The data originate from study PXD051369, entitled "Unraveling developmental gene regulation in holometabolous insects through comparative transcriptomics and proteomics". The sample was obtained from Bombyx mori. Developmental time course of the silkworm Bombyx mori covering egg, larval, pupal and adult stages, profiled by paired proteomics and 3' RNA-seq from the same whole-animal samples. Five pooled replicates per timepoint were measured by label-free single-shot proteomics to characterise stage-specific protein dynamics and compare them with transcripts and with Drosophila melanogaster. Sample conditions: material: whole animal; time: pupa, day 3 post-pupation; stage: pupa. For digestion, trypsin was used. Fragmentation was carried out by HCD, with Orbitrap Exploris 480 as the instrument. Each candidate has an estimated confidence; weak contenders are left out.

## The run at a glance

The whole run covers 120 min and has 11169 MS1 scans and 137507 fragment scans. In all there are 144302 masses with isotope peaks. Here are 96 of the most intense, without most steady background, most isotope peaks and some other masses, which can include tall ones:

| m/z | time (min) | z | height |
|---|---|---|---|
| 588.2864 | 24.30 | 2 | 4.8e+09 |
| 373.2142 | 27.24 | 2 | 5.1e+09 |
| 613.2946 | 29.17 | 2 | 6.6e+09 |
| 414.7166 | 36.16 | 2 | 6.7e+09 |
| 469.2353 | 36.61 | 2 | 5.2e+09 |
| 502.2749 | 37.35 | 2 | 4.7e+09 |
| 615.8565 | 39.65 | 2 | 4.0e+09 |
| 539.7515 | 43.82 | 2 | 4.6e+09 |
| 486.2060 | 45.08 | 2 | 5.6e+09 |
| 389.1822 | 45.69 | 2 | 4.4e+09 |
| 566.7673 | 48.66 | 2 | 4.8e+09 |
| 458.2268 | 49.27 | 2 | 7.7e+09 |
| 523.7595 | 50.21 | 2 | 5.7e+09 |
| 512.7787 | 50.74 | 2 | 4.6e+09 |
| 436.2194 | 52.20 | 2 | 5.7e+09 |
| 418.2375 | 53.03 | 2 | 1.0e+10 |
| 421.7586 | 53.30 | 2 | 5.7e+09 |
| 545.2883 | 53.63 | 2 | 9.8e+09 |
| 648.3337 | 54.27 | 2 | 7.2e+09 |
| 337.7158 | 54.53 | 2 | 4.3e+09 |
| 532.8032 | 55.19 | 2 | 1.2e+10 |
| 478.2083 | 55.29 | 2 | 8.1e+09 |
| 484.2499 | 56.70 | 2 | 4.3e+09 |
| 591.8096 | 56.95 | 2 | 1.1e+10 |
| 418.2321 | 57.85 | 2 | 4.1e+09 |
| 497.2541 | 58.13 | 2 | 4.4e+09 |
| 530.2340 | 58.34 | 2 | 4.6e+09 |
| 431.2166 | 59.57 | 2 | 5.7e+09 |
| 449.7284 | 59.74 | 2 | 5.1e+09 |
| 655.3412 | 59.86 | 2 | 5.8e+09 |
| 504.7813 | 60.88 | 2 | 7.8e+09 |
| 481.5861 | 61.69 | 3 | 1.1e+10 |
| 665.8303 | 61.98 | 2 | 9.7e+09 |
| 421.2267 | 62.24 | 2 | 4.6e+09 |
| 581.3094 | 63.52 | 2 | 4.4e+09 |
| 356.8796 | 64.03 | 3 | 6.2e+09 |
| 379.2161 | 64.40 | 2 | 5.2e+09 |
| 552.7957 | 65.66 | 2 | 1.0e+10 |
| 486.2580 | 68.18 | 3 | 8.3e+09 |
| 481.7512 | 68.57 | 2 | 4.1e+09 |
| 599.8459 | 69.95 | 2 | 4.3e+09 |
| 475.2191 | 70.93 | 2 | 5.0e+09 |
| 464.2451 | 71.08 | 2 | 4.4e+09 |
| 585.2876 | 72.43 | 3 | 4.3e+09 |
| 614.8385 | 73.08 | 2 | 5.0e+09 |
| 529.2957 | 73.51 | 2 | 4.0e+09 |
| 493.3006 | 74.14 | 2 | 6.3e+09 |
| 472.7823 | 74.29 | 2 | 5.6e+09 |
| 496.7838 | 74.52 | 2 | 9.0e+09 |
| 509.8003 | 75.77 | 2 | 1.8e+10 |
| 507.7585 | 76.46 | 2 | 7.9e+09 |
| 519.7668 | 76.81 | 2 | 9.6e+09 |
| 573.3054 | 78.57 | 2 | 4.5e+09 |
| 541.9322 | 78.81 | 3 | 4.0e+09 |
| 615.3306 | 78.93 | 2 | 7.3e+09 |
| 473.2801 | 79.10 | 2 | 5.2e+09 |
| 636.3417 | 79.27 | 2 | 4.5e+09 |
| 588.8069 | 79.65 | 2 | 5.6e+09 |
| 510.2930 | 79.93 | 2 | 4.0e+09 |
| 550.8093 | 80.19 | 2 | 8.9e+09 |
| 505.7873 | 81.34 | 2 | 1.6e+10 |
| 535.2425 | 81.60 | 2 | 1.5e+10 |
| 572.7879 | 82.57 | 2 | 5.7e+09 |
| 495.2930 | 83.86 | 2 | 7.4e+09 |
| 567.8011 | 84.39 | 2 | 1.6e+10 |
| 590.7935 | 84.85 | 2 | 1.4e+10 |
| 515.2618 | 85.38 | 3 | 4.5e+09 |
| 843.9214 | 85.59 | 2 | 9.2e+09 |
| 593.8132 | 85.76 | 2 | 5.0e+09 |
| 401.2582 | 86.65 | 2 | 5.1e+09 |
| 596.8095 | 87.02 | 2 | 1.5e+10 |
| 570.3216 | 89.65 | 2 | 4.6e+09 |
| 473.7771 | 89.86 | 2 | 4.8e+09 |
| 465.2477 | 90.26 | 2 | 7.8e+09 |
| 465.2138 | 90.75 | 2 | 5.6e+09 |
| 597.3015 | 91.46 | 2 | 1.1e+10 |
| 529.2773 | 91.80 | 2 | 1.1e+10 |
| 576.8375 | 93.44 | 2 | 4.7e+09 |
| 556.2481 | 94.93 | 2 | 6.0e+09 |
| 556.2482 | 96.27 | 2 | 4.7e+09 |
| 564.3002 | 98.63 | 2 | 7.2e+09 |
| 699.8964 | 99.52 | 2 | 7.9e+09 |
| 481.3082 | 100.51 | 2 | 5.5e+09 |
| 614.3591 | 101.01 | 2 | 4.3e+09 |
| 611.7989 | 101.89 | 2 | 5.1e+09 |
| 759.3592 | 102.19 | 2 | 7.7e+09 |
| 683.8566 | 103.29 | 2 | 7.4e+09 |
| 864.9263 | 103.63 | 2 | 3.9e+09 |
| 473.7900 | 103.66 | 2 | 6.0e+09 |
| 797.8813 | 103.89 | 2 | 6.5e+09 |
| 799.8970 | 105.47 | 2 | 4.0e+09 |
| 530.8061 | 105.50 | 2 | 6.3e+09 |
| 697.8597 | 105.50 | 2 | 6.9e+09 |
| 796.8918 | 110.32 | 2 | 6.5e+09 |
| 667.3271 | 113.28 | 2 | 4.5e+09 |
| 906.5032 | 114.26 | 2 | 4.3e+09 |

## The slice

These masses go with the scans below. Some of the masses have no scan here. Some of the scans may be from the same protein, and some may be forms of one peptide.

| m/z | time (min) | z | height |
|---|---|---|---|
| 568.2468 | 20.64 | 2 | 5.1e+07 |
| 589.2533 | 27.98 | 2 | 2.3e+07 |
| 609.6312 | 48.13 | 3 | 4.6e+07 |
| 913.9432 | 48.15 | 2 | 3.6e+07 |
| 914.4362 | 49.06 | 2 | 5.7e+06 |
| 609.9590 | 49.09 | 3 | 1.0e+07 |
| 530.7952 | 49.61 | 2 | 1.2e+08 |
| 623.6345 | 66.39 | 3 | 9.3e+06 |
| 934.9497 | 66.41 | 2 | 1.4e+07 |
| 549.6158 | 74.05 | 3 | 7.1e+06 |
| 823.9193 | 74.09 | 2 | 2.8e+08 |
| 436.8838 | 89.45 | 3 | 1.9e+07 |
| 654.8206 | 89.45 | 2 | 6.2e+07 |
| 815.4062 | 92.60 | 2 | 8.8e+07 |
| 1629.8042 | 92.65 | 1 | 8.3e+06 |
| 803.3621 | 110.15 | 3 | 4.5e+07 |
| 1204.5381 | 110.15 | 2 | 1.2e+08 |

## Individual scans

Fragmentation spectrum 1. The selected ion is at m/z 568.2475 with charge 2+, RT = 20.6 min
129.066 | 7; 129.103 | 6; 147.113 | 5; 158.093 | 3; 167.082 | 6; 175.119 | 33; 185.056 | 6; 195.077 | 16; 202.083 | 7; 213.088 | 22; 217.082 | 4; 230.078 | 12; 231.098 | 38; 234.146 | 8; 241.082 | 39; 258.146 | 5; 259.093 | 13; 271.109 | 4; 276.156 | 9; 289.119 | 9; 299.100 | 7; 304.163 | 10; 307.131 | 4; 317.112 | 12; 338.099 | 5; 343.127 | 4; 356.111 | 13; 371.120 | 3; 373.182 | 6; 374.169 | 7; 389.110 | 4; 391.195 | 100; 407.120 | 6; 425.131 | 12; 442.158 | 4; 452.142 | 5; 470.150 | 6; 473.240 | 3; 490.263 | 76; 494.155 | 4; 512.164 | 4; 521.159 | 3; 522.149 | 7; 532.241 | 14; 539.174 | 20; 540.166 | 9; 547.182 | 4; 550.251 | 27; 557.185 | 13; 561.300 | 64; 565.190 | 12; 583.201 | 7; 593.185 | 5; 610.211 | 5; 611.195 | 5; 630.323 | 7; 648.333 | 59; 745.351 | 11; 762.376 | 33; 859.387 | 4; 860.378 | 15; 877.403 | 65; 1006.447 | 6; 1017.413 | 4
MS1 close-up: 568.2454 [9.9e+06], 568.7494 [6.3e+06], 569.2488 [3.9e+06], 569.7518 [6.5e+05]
Peak assignments:
  175.119 y1
  304.163 y2
  391.195 y3
  490.263 y4
  561.300 y5
  648.333 y6
  762.376 y7
  877.403 y8
  1006.447 y9
  259.093 b2
  158.093 y1-NH3
  373.182 y3-H2O
  374.169 y3-NH3
  473.240 y4-NH3
  630.323 y6-H2O
  745.351 y7-NH3
  859.387 y8-H2O
  860.378 y8-NH3
  241.082 b2-H2O
  356.111 b3-H2O
  470.150 b4-H2O
  557.185 b5-H2O
  231.098 a2
  202.083 int NS
  217.082 int SE
  230.078 int DN
  258.146 int SAV
  299.100 int DNS-H2O
  317.112 int DNS
Peptide matches:
- EEDNSAVSER - 99%

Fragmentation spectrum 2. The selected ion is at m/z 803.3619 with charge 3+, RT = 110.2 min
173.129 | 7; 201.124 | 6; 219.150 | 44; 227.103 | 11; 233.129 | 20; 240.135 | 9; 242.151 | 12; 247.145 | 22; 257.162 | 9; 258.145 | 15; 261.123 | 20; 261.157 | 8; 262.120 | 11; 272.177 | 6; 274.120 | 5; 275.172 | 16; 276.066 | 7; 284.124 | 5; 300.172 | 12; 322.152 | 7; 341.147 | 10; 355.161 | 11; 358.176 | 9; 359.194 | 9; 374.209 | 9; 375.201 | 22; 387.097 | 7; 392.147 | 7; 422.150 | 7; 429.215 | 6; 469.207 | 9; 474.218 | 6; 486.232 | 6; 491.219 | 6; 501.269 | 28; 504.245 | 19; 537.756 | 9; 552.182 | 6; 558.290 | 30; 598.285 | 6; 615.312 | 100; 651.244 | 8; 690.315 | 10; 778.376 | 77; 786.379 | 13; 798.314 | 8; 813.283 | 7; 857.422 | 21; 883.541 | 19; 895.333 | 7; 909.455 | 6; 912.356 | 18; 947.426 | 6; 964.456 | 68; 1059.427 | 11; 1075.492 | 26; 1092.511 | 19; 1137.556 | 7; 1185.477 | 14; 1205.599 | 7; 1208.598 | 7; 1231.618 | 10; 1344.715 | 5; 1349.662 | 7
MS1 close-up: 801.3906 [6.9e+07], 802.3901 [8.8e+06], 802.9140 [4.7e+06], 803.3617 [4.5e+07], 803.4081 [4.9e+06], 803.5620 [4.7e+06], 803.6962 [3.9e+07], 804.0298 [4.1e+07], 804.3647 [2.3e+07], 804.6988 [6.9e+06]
Peak assignments:
  275.172 y2
  501.269 y4
  558.290 y5
  615.312 y6
  778.376 y7
  964.456 y8
  1092.511 y9
  1205.599 y10
  1349.662 y12
  247.145 b2
  491.219 b4
  651.244 b5
  798.314 b6
  912.356 b7
  1059.427 b8
  257.162 y2-H2O
  258.145 y2-NH3
  598.285 y6-NH3
  947.426 y8-NH3
  474.218 y8-NH3++
  1075.492 y9-NH3
  537.756 y9-H2O++
  358.176 b3-H2O
  895.333 b7-NH3
  1185.477 b10-H2O
  219.150 a2
  173.129 int SL-CO
  201.124 int SL
  227.103 int PE
  242.151 int LQ
  262.120 int FN
  276.066 int DC(cam)
  284.124 int GPE
  341.147 int GGPE
  355.161 int PEQ
  392.147 int FED
  422.150 int C(cam)FN
  552.182 int FEDC(cam)
Peptide matches:
- VFEDC(cam)FNFGSLQWYGGPEQK - 99%

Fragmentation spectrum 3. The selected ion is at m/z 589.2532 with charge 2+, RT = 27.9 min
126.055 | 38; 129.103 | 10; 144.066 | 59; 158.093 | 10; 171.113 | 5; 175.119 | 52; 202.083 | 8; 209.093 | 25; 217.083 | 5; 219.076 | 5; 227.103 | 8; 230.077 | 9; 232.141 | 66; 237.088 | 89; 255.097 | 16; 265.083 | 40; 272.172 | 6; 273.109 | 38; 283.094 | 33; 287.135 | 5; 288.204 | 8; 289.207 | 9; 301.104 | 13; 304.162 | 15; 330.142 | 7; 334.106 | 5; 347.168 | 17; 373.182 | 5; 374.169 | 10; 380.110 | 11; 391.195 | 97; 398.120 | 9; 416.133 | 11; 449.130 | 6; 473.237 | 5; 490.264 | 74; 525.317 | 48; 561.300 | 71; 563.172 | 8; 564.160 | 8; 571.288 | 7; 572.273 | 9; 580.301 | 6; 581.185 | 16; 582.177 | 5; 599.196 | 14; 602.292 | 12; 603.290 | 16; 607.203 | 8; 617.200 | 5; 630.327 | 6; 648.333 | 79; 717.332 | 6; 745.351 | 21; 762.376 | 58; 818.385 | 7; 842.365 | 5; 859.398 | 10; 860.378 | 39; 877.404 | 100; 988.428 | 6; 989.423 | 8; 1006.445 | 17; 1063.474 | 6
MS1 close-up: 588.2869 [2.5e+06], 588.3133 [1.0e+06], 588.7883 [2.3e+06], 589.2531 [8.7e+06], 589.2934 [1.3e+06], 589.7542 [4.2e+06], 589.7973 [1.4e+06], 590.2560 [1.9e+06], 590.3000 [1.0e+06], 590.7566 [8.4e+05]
Against scan 1, the neutral mass is about 42.01 Da heavier. Recurring here: that scan's y2, y3, y4, y5, y6, y7, y8 and y9. Shifted by that mass: scan 1's b2 to 301.104.
Peak assignments:
  175.119 y1
  304.162 y2
  391.195 y3
  490.264 y4
  561.300 y5
  648.333 y6
  762.376 y7
  877.404 y8
  1006.445 y9
  301.104 b2
  416.133 b3
  158.093 y1-NH3
  287.135 y2-NH3
  373.182 y3-H2O
  374.169 y3-NH3
  473.237 y4-NH3
  630.327 y6-H2O
  745.351 y7-NH3
  859.398 y8-H2O
  860.378 y8-NH3
  988.428 y9-H2O
  989.423 y9-NH3
  283.094 b2-H2O
  398.120 b3-H2O
  599.196 b5-H2O
  144.066 a1
  273.109 a2
  171.113 int AV
  202.083 int NS
  217.083 int SE
  230.077 int DN
Peptide matches:
- (ac)-EEDNSAVSER - 90%

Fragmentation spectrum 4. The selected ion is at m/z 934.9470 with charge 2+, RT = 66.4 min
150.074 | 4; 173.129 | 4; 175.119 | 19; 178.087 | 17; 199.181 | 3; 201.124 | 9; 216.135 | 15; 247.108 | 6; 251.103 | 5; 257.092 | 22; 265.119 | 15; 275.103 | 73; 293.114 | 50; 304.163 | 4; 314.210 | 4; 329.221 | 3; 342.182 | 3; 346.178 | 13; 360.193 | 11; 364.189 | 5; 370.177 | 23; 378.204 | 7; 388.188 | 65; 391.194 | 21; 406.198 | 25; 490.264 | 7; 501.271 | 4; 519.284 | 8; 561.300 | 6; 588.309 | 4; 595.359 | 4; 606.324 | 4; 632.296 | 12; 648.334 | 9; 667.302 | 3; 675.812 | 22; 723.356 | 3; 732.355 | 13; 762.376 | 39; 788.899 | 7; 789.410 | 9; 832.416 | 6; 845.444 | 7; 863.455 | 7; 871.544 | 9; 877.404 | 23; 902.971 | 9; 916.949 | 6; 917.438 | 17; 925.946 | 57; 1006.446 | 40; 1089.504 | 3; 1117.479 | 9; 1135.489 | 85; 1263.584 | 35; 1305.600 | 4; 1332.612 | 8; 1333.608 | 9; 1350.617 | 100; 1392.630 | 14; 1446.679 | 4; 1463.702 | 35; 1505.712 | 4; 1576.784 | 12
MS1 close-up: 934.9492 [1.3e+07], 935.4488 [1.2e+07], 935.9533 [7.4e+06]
Against scan 3, the neutral mass is about 691.39 Da heavier. Shared peaks include scan 3's y2, y3, y4, y5, y6, y7, y8 and y9.
Peak assignments:
  175.119 y1
  304.163 y2
  391.194 y3
  490.264 y4
  561.300 y5
  648.334 y6
  762.376 y7
  877.404 y8
  1006.446 y9
  1135.489 y10
  1263.584 y11
  632.296 y11++
  1350.617 y12
  675.812 y12++
  1463.702 y13
  732.355 y13++
  1576.784 y14
  788.899 y14++
  832.416 y15++
  293.114 b2
  406.198 b3
  519.284 b4
  863.455 b7
  1117.479 y10-H2O
  1332.612 y12-H2O
  667.302 y12-NH3++
  1446.679 y13-NH3
  723.356 y13-H2O++
  275.103 b2-H2O
  388.188 b3-H2O
  501.271 b4-H2O
  588.309 b5-H2O
  845.444 b7-H2O
  1089.504 b9-H2O
  178.087 a1
  265.119 a2
  378.204 a3
  925.946 precursor-H2O++
  173.129 int SI-CO
  201.124 int SI
  216.135 int SK
  314.210 int SII
  329.221 int ISK
  1333.608 y12-H2O iso1
Peptide matches:
- (ac)-YSIISKEEDNSAVSER - 85%

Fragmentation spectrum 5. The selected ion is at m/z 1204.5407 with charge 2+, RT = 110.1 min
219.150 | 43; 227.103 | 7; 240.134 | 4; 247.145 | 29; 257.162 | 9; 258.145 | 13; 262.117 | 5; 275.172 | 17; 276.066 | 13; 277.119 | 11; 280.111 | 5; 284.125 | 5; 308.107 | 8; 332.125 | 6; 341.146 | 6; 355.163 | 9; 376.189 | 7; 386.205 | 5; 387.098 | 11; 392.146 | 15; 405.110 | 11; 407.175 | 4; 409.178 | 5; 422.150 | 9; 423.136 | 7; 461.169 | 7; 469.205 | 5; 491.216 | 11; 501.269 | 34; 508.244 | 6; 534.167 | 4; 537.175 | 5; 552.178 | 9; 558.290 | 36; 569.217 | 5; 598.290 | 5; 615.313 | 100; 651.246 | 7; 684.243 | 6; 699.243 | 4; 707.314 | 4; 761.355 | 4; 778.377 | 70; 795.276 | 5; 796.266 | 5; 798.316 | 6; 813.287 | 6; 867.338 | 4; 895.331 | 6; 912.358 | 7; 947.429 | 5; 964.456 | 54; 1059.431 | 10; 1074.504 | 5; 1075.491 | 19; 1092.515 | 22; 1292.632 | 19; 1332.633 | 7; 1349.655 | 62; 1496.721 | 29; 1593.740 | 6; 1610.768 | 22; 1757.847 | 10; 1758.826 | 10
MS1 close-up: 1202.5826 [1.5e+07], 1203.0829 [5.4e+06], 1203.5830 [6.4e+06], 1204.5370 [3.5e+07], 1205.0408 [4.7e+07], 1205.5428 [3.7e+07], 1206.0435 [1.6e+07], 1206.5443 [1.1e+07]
The same neutral mass as scan 2, in a different charge state and at about the same time. The peaks in common include that scan's y2, y4, y5, y6, y7, y8, y9 and y12.
Peak assignments:
  275.172 y2
  501.269 y4
  558.290 y5
  615.313 y6
  778.377 y7
  964.456 y8
  1092.515 y9
  1292.632 y11
  1349.655 y12
  1496.721 y13
  1610.768 y14
  1757.847 y15
  247.145 b2
  376.189 b3
  491.216 b4
  651.246 b5
  798.316 b6
  912.358 b7
  1059.431 b8
  257.162 y2-H2O
  258.145 y2-NH3
  386.205 y3-H2O
  598.290 y6-NH3
  761.355 y7-NH3
  947.429 y8-NH3
  1074.504 y9-H2O
  1075.491 y9-NH3
  1332.633 y12-NH3
  1593.740 y14-NH3
  895.331 b7-NH3
  219.150 a2
  227.103 int PE
  276.066 int DC(cam)
  277.119 int FE
  280.111 int C(cam)F-CO
  284.125 int GPE
  308.107 int C(cam)F
  341.146 int GGPE
  355.163 int PEQ
  387.098 int EDC(cam)-H2O
  392.146 int FED
  405.110 int EDC(cam)
  407.175 int WYG
  422.150 int C(cam)FN
  423.136 int DC(cam)F
  537.175 int DC(cam)FN
  552.178 int FEDC(cam)
  569.217 int C(cam)FNF
Peptide matches:
- VFEDC(cam)FNFGSLQWYGGPEQK - 99%

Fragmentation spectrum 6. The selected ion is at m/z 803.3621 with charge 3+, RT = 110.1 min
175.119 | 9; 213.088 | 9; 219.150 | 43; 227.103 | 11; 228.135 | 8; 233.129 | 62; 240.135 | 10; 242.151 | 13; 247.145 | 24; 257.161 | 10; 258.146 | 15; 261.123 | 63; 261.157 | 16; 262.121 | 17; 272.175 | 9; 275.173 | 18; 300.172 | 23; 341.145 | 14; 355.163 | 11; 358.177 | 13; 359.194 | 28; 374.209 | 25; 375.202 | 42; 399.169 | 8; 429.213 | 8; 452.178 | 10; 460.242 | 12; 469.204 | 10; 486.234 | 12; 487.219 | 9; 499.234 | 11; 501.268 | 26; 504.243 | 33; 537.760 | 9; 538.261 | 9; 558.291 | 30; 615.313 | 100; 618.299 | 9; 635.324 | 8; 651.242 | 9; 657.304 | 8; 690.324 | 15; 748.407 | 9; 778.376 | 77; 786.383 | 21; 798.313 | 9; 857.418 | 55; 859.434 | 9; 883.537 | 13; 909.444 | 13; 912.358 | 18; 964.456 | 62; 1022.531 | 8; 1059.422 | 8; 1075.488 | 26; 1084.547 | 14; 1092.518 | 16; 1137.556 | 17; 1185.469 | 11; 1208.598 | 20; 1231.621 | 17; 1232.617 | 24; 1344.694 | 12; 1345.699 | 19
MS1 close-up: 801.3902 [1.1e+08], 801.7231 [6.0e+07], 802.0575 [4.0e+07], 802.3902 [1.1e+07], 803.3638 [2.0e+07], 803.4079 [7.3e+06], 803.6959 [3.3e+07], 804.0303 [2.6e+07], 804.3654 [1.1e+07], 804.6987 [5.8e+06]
The same precursor as scan 2 and at about the same time. Recurring here: that scan's b8, y2, y4, y5, y6, y7, y8 and y9.
Peak assignments:
  275.173 y2
  501.268 y4
  558.291 y5
  615.313 y6
  778.376 y7
  964.456 y8
  1092.518 y9
  247.145 b2
  651.242 b5
  798.313 b6
  912.358 b7
  1059.422 b8
  257.161 y2-H2O
  258.146 y2-NH3
  1075.488 y9-NH3
  537.760 y9-H2O++
  358.177 b3-H2O
  1185.469 b10-H2O
  219.150 a2
  341.145 int GGPE
  355.163 int PEQ
  538.261 y9-H2O++ iso1
Peptide matches:
- VFEDC(cam)FNFGSLQWYGGPEQK - 99%

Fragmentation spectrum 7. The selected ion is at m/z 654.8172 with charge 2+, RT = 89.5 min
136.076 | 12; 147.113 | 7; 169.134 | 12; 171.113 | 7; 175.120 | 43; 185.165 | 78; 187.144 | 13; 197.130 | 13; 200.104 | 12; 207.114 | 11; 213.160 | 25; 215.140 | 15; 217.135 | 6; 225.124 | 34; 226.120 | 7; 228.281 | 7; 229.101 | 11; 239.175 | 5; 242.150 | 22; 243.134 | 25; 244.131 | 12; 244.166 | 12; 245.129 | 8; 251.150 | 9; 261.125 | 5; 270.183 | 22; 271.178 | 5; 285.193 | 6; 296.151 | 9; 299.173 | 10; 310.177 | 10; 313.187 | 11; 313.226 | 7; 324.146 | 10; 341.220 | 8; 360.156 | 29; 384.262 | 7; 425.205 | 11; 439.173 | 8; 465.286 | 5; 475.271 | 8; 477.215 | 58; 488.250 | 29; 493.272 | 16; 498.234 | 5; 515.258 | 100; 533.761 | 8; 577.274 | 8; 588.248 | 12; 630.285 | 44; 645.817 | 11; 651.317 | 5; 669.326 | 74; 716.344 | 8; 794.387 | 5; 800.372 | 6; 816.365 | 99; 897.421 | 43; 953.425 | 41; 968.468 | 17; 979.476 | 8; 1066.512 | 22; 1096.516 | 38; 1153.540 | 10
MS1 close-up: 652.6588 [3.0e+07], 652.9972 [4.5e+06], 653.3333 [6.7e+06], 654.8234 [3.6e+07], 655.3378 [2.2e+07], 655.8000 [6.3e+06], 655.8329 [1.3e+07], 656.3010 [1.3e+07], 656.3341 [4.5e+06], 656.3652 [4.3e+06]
Peak assignments:
  175.120 y1
  515.258 y5
  630.285 y6
  816.365 y7
  953.425 y8
  477.215 y8++
  1066.512 y9
  533.761 y9++
  1153.540 y10
  577.274 y10++
  243.134 b2
  794.387 b6
  498.234 y5-NH3
  225.124 b2-H2O
  475.271 b4-H2O
  215.140 a2
  645.817 precursor-H2O++
  226.120 int GPA
  251.150 int IH
  296.151 int HW-CO
  324.146 int HW
  439.173 int HWD
Peptide matches:
- (ac)-ISIHWDGPADR - 85%

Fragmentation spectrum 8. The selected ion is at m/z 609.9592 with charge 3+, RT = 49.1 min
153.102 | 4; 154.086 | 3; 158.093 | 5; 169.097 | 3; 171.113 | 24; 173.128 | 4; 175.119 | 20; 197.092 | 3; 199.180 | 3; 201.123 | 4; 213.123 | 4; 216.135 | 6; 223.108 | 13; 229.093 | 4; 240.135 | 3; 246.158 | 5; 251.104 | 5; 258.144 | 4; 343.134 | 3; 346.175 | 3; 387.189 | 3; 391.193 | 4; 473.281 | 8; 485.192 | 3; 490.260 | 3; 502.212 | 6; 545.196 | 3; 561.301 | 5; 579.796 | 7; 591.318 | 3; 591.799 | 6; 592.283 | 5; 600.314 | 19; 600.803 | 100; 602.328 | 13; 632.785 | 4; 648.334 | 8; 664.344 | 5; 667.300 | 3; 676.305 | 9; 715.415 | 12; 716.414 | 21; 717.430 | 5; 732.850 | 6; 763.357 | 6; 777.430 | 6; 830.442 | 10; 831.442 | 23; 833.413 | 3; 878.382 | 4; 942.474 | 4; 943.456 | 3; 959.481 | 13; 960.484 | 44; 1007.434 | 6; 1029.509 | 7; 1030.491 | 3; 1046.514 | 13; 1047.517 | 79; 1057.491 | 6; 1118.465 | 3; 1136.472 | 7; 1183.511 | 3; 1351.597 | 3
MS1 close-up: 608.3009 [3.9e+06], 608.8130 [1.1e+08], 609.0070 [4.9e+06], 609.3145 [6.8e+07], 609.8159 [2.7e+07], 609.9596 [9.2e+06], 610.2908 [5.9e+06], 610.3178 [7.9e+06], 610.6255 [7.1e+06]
Compared with scan 4, the neutral mass is about 41.02 Da lighter. Shared peaks include that scan's y1, y3, y4, y5 and y6.
Peak assignments:
  175.119 y1
  391.193 y3
  490.260 y4
  561.301 y5
  648.334 y6
  763.357 y7
  878.382 y8
  1007.434 y9
  1136.472 y10
  632.785 y11++
  1351.597 y12
  676.305 y12++
  732.850 y13++
  251.104 b2
  158.093 y1-NH3
  1118.465 y10-H2O
  667.300 y12-H2O++
  346.175 b3-H2O
  1047.517 b9-H2O
  223.108 a2
  240.135 int SAV-H2O
  258.144 int SAV
  387.189 int KEE
  502.212 int KEED
Peptide matches:
- YSIISKEEDN(deam)SAVSER - 99%

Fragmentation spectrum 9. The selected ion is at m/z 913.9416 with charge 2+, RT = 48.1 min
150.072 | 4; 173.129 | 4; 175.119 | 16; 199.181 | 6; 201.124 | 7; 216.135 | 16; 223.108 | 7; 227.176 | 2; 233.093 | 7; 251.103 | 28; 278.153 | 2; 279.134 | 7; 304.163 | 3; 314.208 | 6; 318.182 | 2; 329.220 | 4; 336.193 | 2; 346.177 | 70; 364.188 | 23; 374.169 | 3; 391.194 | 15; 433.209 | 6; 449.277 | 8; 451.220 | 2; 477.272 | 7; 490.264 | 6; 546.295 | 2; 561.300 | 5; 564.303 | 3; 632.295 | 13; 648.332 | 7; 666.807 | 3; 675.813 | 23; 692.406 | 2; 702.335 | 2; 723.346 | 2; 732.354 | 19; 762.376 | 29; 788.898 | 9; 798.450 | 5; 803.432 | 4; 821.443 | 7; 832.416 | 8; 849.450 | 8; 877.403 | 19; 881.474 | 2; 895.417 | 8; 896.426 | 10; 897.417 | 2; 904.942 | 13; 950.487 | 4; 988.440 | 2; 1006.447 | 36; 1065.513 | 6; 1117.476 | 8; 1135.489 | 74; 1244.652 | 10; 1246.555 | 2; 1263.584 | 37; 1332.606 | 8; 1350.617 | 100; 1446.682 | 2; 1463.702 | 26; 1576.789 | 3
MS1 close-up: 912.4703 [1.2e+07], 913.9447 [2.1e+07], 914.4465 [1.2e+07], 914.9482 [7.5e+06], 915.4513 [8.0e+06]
Against scan 8, this peptide measures about 0.99 Da lighter. The peaks in common include that scan's b2, y1, y3, y4, y5 and y6. Shifted by that mass, divided by the ion's charge: that scan's y7 to 762.376, y8 to 877.403, y9 to 1006.447, y10 to 1135.489, y11++ to 632.295.
Peak assignments:
  175.119 y1
  304.163 y2
  391.194 y3
  490.264 y4
  561.300 y5
  648.332 y6
  762.376 y7
  877.403 y8
  1006.447 y9
  1135.489 y10
  1263.584 y11
  632.295 y11++
  1350.617 y12
  675.813 y12++
  1463.702 y13
  732.354 y13++
  1576.789 y14
  788.898 y14++
  832.416 y15++
  251.103 b2
  364.188 b3
  477.272 b4
  564.303 b5
  692.406 b6
  821.443 b7
  950.487 b8
  1065.513 b9
  374.169 y3-NH3
  988.440 y9-H2O
  1117.476 y10-H2O
  1246.555 y11-NH3
  1332.606 y12-H2O
  666.807 y12-H2O++
  1446.682 y13-NH3
  723.346 y13-H2O++
  233.093 b2-H2O
  346.177 b3-H2O
  546.295 b5-H2O
  803.432 b7-H2O
  223.108 a2
  336.193 a3
  449.277 a4
  904.942 precursor-H2O++
  173.129 int SI-CO
  199.181 int II-CO
  201.124 int SI
  216.135 int SK
  227.176 int II
  314.208 int SII
  329.220 int ISK
Peptide matches:
- YSIISKEEDNSAVSER - 99%

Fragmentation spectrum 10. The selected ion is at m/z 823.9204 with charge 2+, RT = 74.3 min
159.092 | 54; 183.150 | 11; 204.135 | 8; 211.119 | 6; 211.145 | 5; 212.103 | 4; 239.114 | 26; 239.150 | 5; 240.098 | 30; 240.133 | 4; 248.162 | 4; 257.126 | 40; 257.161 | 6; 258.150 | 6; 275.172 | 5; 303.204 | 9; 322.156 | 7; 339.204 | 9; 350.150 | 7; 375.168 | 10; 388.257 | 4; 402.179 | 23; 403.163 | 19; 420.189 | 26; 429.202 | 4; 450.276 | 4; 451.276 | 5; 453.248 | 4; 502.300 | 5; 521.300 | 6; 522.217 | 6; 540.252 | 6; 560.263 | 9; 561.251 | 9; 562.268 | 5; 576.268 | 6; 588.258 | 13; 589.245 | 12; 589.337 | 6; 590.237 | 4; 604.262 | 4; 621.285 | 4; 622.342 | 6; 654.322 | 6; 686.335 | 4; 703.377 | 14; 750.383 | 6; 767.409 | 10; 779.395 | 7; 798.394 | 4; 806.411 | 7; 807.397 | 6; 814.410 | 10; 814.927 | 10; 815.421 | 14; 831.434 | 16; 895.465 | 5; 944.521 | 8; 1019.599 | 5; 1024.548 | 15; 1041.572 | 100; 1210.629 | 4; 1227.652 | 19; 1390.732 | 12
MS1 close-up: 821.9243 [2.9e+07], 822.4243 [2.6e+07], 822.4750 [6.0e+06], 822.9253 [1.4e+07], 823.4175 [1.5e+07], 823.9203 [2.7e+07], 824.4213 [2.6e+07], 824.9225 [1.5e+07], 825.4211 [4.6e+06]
Peak assignments:
  275.172 y2
  388.257 y3
  502.300 y4
  589.337 y5
  703.377 y6
  831.434 y7
  944.521 y8
  1041.572 y9
  1227.652 y10
  257.126 b2
  420.189 b3
  257.161 y2-H2O
  814.410 y7-NH3
  1024.548 y9-NH3
  1210.629 y10-NH3
  239.114 b2-H2O
  240.098 b2-NH3
  402.179 b3-H2O
  403.163 b3-NH3
  588.258 b4-H2O
  589.245 b4-NH3
  798.394 b6-H2O
  183.150 int PI-CO
  211.145 int PI
  322.156 int YW-CO
  339.204 int PIQ
  350.150 int YW
  453.248 int PIQN
  654.322 int PIQNSN
  159.092 W immonium
Peptide matches:
- QQYWPIQNSNLQK - 99%

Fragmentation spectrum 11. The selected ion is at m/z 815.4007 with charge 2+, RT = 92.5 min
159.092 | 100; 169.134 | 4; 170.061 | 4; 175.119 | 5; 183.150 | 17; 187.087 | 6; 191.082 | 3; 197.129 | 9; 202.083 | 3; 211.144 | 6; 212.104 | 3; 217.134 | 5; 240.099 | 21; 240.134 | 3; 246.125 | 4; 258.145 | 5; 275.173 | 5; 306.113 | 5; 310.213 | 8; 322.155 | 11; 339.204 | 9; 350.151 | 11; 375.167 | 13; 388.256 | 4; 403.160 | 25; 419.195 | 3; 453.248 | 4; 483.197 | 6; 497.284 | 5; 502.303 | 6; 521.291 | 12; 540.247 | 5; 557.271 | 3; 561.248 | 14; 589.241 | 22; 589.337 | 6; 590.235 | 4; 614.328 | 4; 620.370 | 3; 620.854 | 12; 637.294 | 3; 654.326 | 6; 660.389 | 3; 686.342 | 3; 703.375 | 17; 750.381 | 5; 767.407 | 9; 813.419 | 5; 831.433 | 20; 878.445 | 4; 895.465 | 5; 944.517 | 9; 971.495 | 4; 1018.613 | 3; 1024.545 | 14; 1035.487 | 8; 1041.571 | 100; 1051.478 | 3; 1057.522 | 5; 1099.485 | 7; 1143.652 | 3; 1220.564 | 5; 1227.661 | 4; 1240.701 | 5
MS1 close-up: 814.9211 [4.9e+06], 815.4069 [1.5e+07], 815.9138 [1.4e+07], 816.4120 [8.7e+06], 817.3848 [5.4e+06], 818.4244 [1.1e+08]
Compared with scan 10, the neutral mass is about 17.04 Da lighter. The peaks in common include that scan's y3, y4, y5, y6, y7, y8, y9 and y10. Moved by the same mass: that scan's b3 to 403.160.
Peak assignments:
  275.173 y2
  388.256 y3
  502.303 y4
  589.337 y5
  703.375 y6
  831.433 y7
  944.517 y8
  1041.571 y9
  521.291 y9++
  1227.661 y10
  614.328 y10++
  240.099 b2
  403.160 b3
  589.241 b4
  258.145 y2-NH3
  686.342 y6-NH3
  813.419 y7-H2O
  1024.545 y9-NH3
  212.104 a2
  375.167 a3
  561.248 a4
  183.150 int PI-CO
  202.083 int NS
  211.144 int PI
  322.155 int YW-CO
  339.204 int PIQ
  350.151 int YW
  453.248 int PIQN
  654.326 int PIQNSN
  159.092 W immonium
Peptide matches:
- (pyro)-QQYWPIQNSNLQK - 90%

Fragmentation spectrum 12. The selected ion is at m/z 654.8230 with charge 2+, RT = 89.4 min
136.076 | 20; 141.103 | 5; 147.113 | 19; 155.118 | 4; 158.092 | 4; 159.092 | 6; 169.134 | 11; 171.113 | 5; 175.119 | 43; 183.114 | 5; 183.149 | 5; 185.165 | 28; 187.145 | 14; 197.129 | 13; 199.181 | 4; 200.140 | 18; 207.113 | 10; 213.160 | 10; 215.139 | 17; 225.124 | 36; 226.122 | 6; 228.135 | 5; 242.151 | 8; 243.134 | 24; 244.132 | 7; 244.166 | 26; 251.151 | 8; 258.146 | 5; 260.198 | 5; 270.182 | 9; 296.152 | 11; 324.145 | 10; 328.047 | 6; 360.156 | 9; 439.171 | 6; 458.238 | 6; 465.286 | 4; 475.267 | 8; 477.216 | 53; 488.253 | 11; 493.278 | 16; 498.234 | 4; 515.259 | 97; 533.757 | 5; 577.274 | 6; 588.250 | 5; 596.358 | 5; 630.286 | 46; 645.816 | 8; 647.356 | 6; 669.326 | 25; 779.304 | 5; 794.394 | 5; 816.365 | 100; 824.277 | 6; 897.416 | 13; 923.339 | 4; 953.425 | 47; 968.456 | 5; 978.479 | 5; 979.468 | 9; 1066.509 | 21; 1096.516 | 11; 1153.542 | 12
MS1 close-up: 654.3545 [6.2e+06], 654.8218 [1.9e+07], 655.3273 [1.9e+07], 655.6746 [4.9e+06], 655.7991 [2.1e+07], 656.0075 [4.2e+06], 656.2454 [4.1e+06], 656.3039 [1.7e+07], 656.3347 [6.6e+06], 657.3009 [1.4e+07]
Same precursor as scan 7 and at about the same time. Recurring here: scan 7's y6, y7, y8, y8++, y9, y9++, y10 and y10++.
Peak assignments:
  175.119 y1
  458.238 y4
  515.259 y5
  630.286 y6
  816.365 y7
  953.425 y8
  477.216 y8++
  1066.509 y9
  533.757 y9++
  1153.542 y10
  577.274 y10++
  243.134 b2
  493.278 b4
  158.092 y1-NH3
  498.234 y5-NH3
  225.124 b2-H2O
  475.267 b4-H2O
  215.139 a2
  465.286 a4
  645.816 precursor-H2O++
  251.151 int IH
  296.152 int HW-CO
  324.145 int HW
  439.171 int HWD
  159.092 W immonium
Peptide matches:
- (ac)-ISIHWDGPADR - 90%

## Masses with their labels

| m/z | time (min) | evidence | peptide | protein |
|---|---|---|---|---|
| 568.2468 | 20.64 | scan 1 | EEDNSAVSER | Uncharacterized protein (A0A8R1WG29) |
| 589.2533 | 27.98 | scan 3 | (ac)-EEDNSAVSER | Uncharacterized protein (A0A8R1WG29) |
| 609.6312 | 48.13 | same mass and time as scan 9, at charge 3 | YSIISKEEDNSAVSER | Uncharacterized protein (A0A8R1WG29) |
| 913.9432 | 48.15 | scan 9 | YSIISKEEDNSAVSER | Uncharacterized protein (A0A8R1WG29) |
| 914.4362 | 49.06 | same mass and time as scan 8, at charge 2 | YSIISKEEDN(deam)SAVSER | Uncharacterized protein (A0A8R1WG29) |
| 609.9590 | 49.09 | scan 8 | YSIISKEEDN(deam)SAVSER | Uncharacterized protein (A0A8R1WG29) |
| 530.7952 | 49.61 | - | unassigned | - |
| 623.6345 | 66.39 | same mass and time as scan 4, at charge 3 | (ac)-YSIISKEEDNSAVSER | Uncharacterized protein (A0A8R1WG29) |
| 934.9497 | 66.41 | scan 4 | (ac)-YSIISKEEDNSAVSER | Uncharacterized protein (A0A8R1WG29) |
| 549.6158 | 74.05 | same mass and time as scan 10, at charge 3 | QQYWPIQNSNLQK | Uncharacterized protein (A0A8R1WG29) |
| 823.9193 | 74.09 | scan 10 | QQYWPIQNSNLQK | Uncharacterized protein (A0A8R1WG29) |
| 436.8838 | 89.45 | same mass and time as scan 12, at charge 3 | (ac)-ISIHWDGPADR | Uncharacterized protein (A0A8R1WG29) |
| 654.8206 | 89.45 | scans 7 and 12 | (ac)-ISIHWDGPADR | Uncharacterized protein (A0A8R1WG29) |
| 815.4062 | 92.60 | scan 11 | (pyro)-QQYWPIQNSNLQK | Uncharacterized protein (A0A8R1WG29) |
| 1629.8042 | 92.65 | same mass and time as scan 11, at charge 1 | (pyro)-QQYWPIQNSNLQK | Uncharacterized protein (A0A8R1WG29) |
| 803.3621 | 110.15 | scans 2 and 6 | VFEDC(cam)FNFGSLQWYGGPEQK | Uncharacterized protein (A0A8R1WG29) |
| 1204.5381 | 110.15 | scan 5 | VFEDC(cam)FNFGSLQWYGGPEQK | Uncharacterized protein (A0A8R1WG29) |

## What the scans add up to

- Scans 1, 2, 3, 4, 5, 6, 7, 8, 9, 10, 11 and 12: 5 peptides of Uncharacterized protein (A0A8R1WG29). These scans cover residues 80-139 of its 619 residues.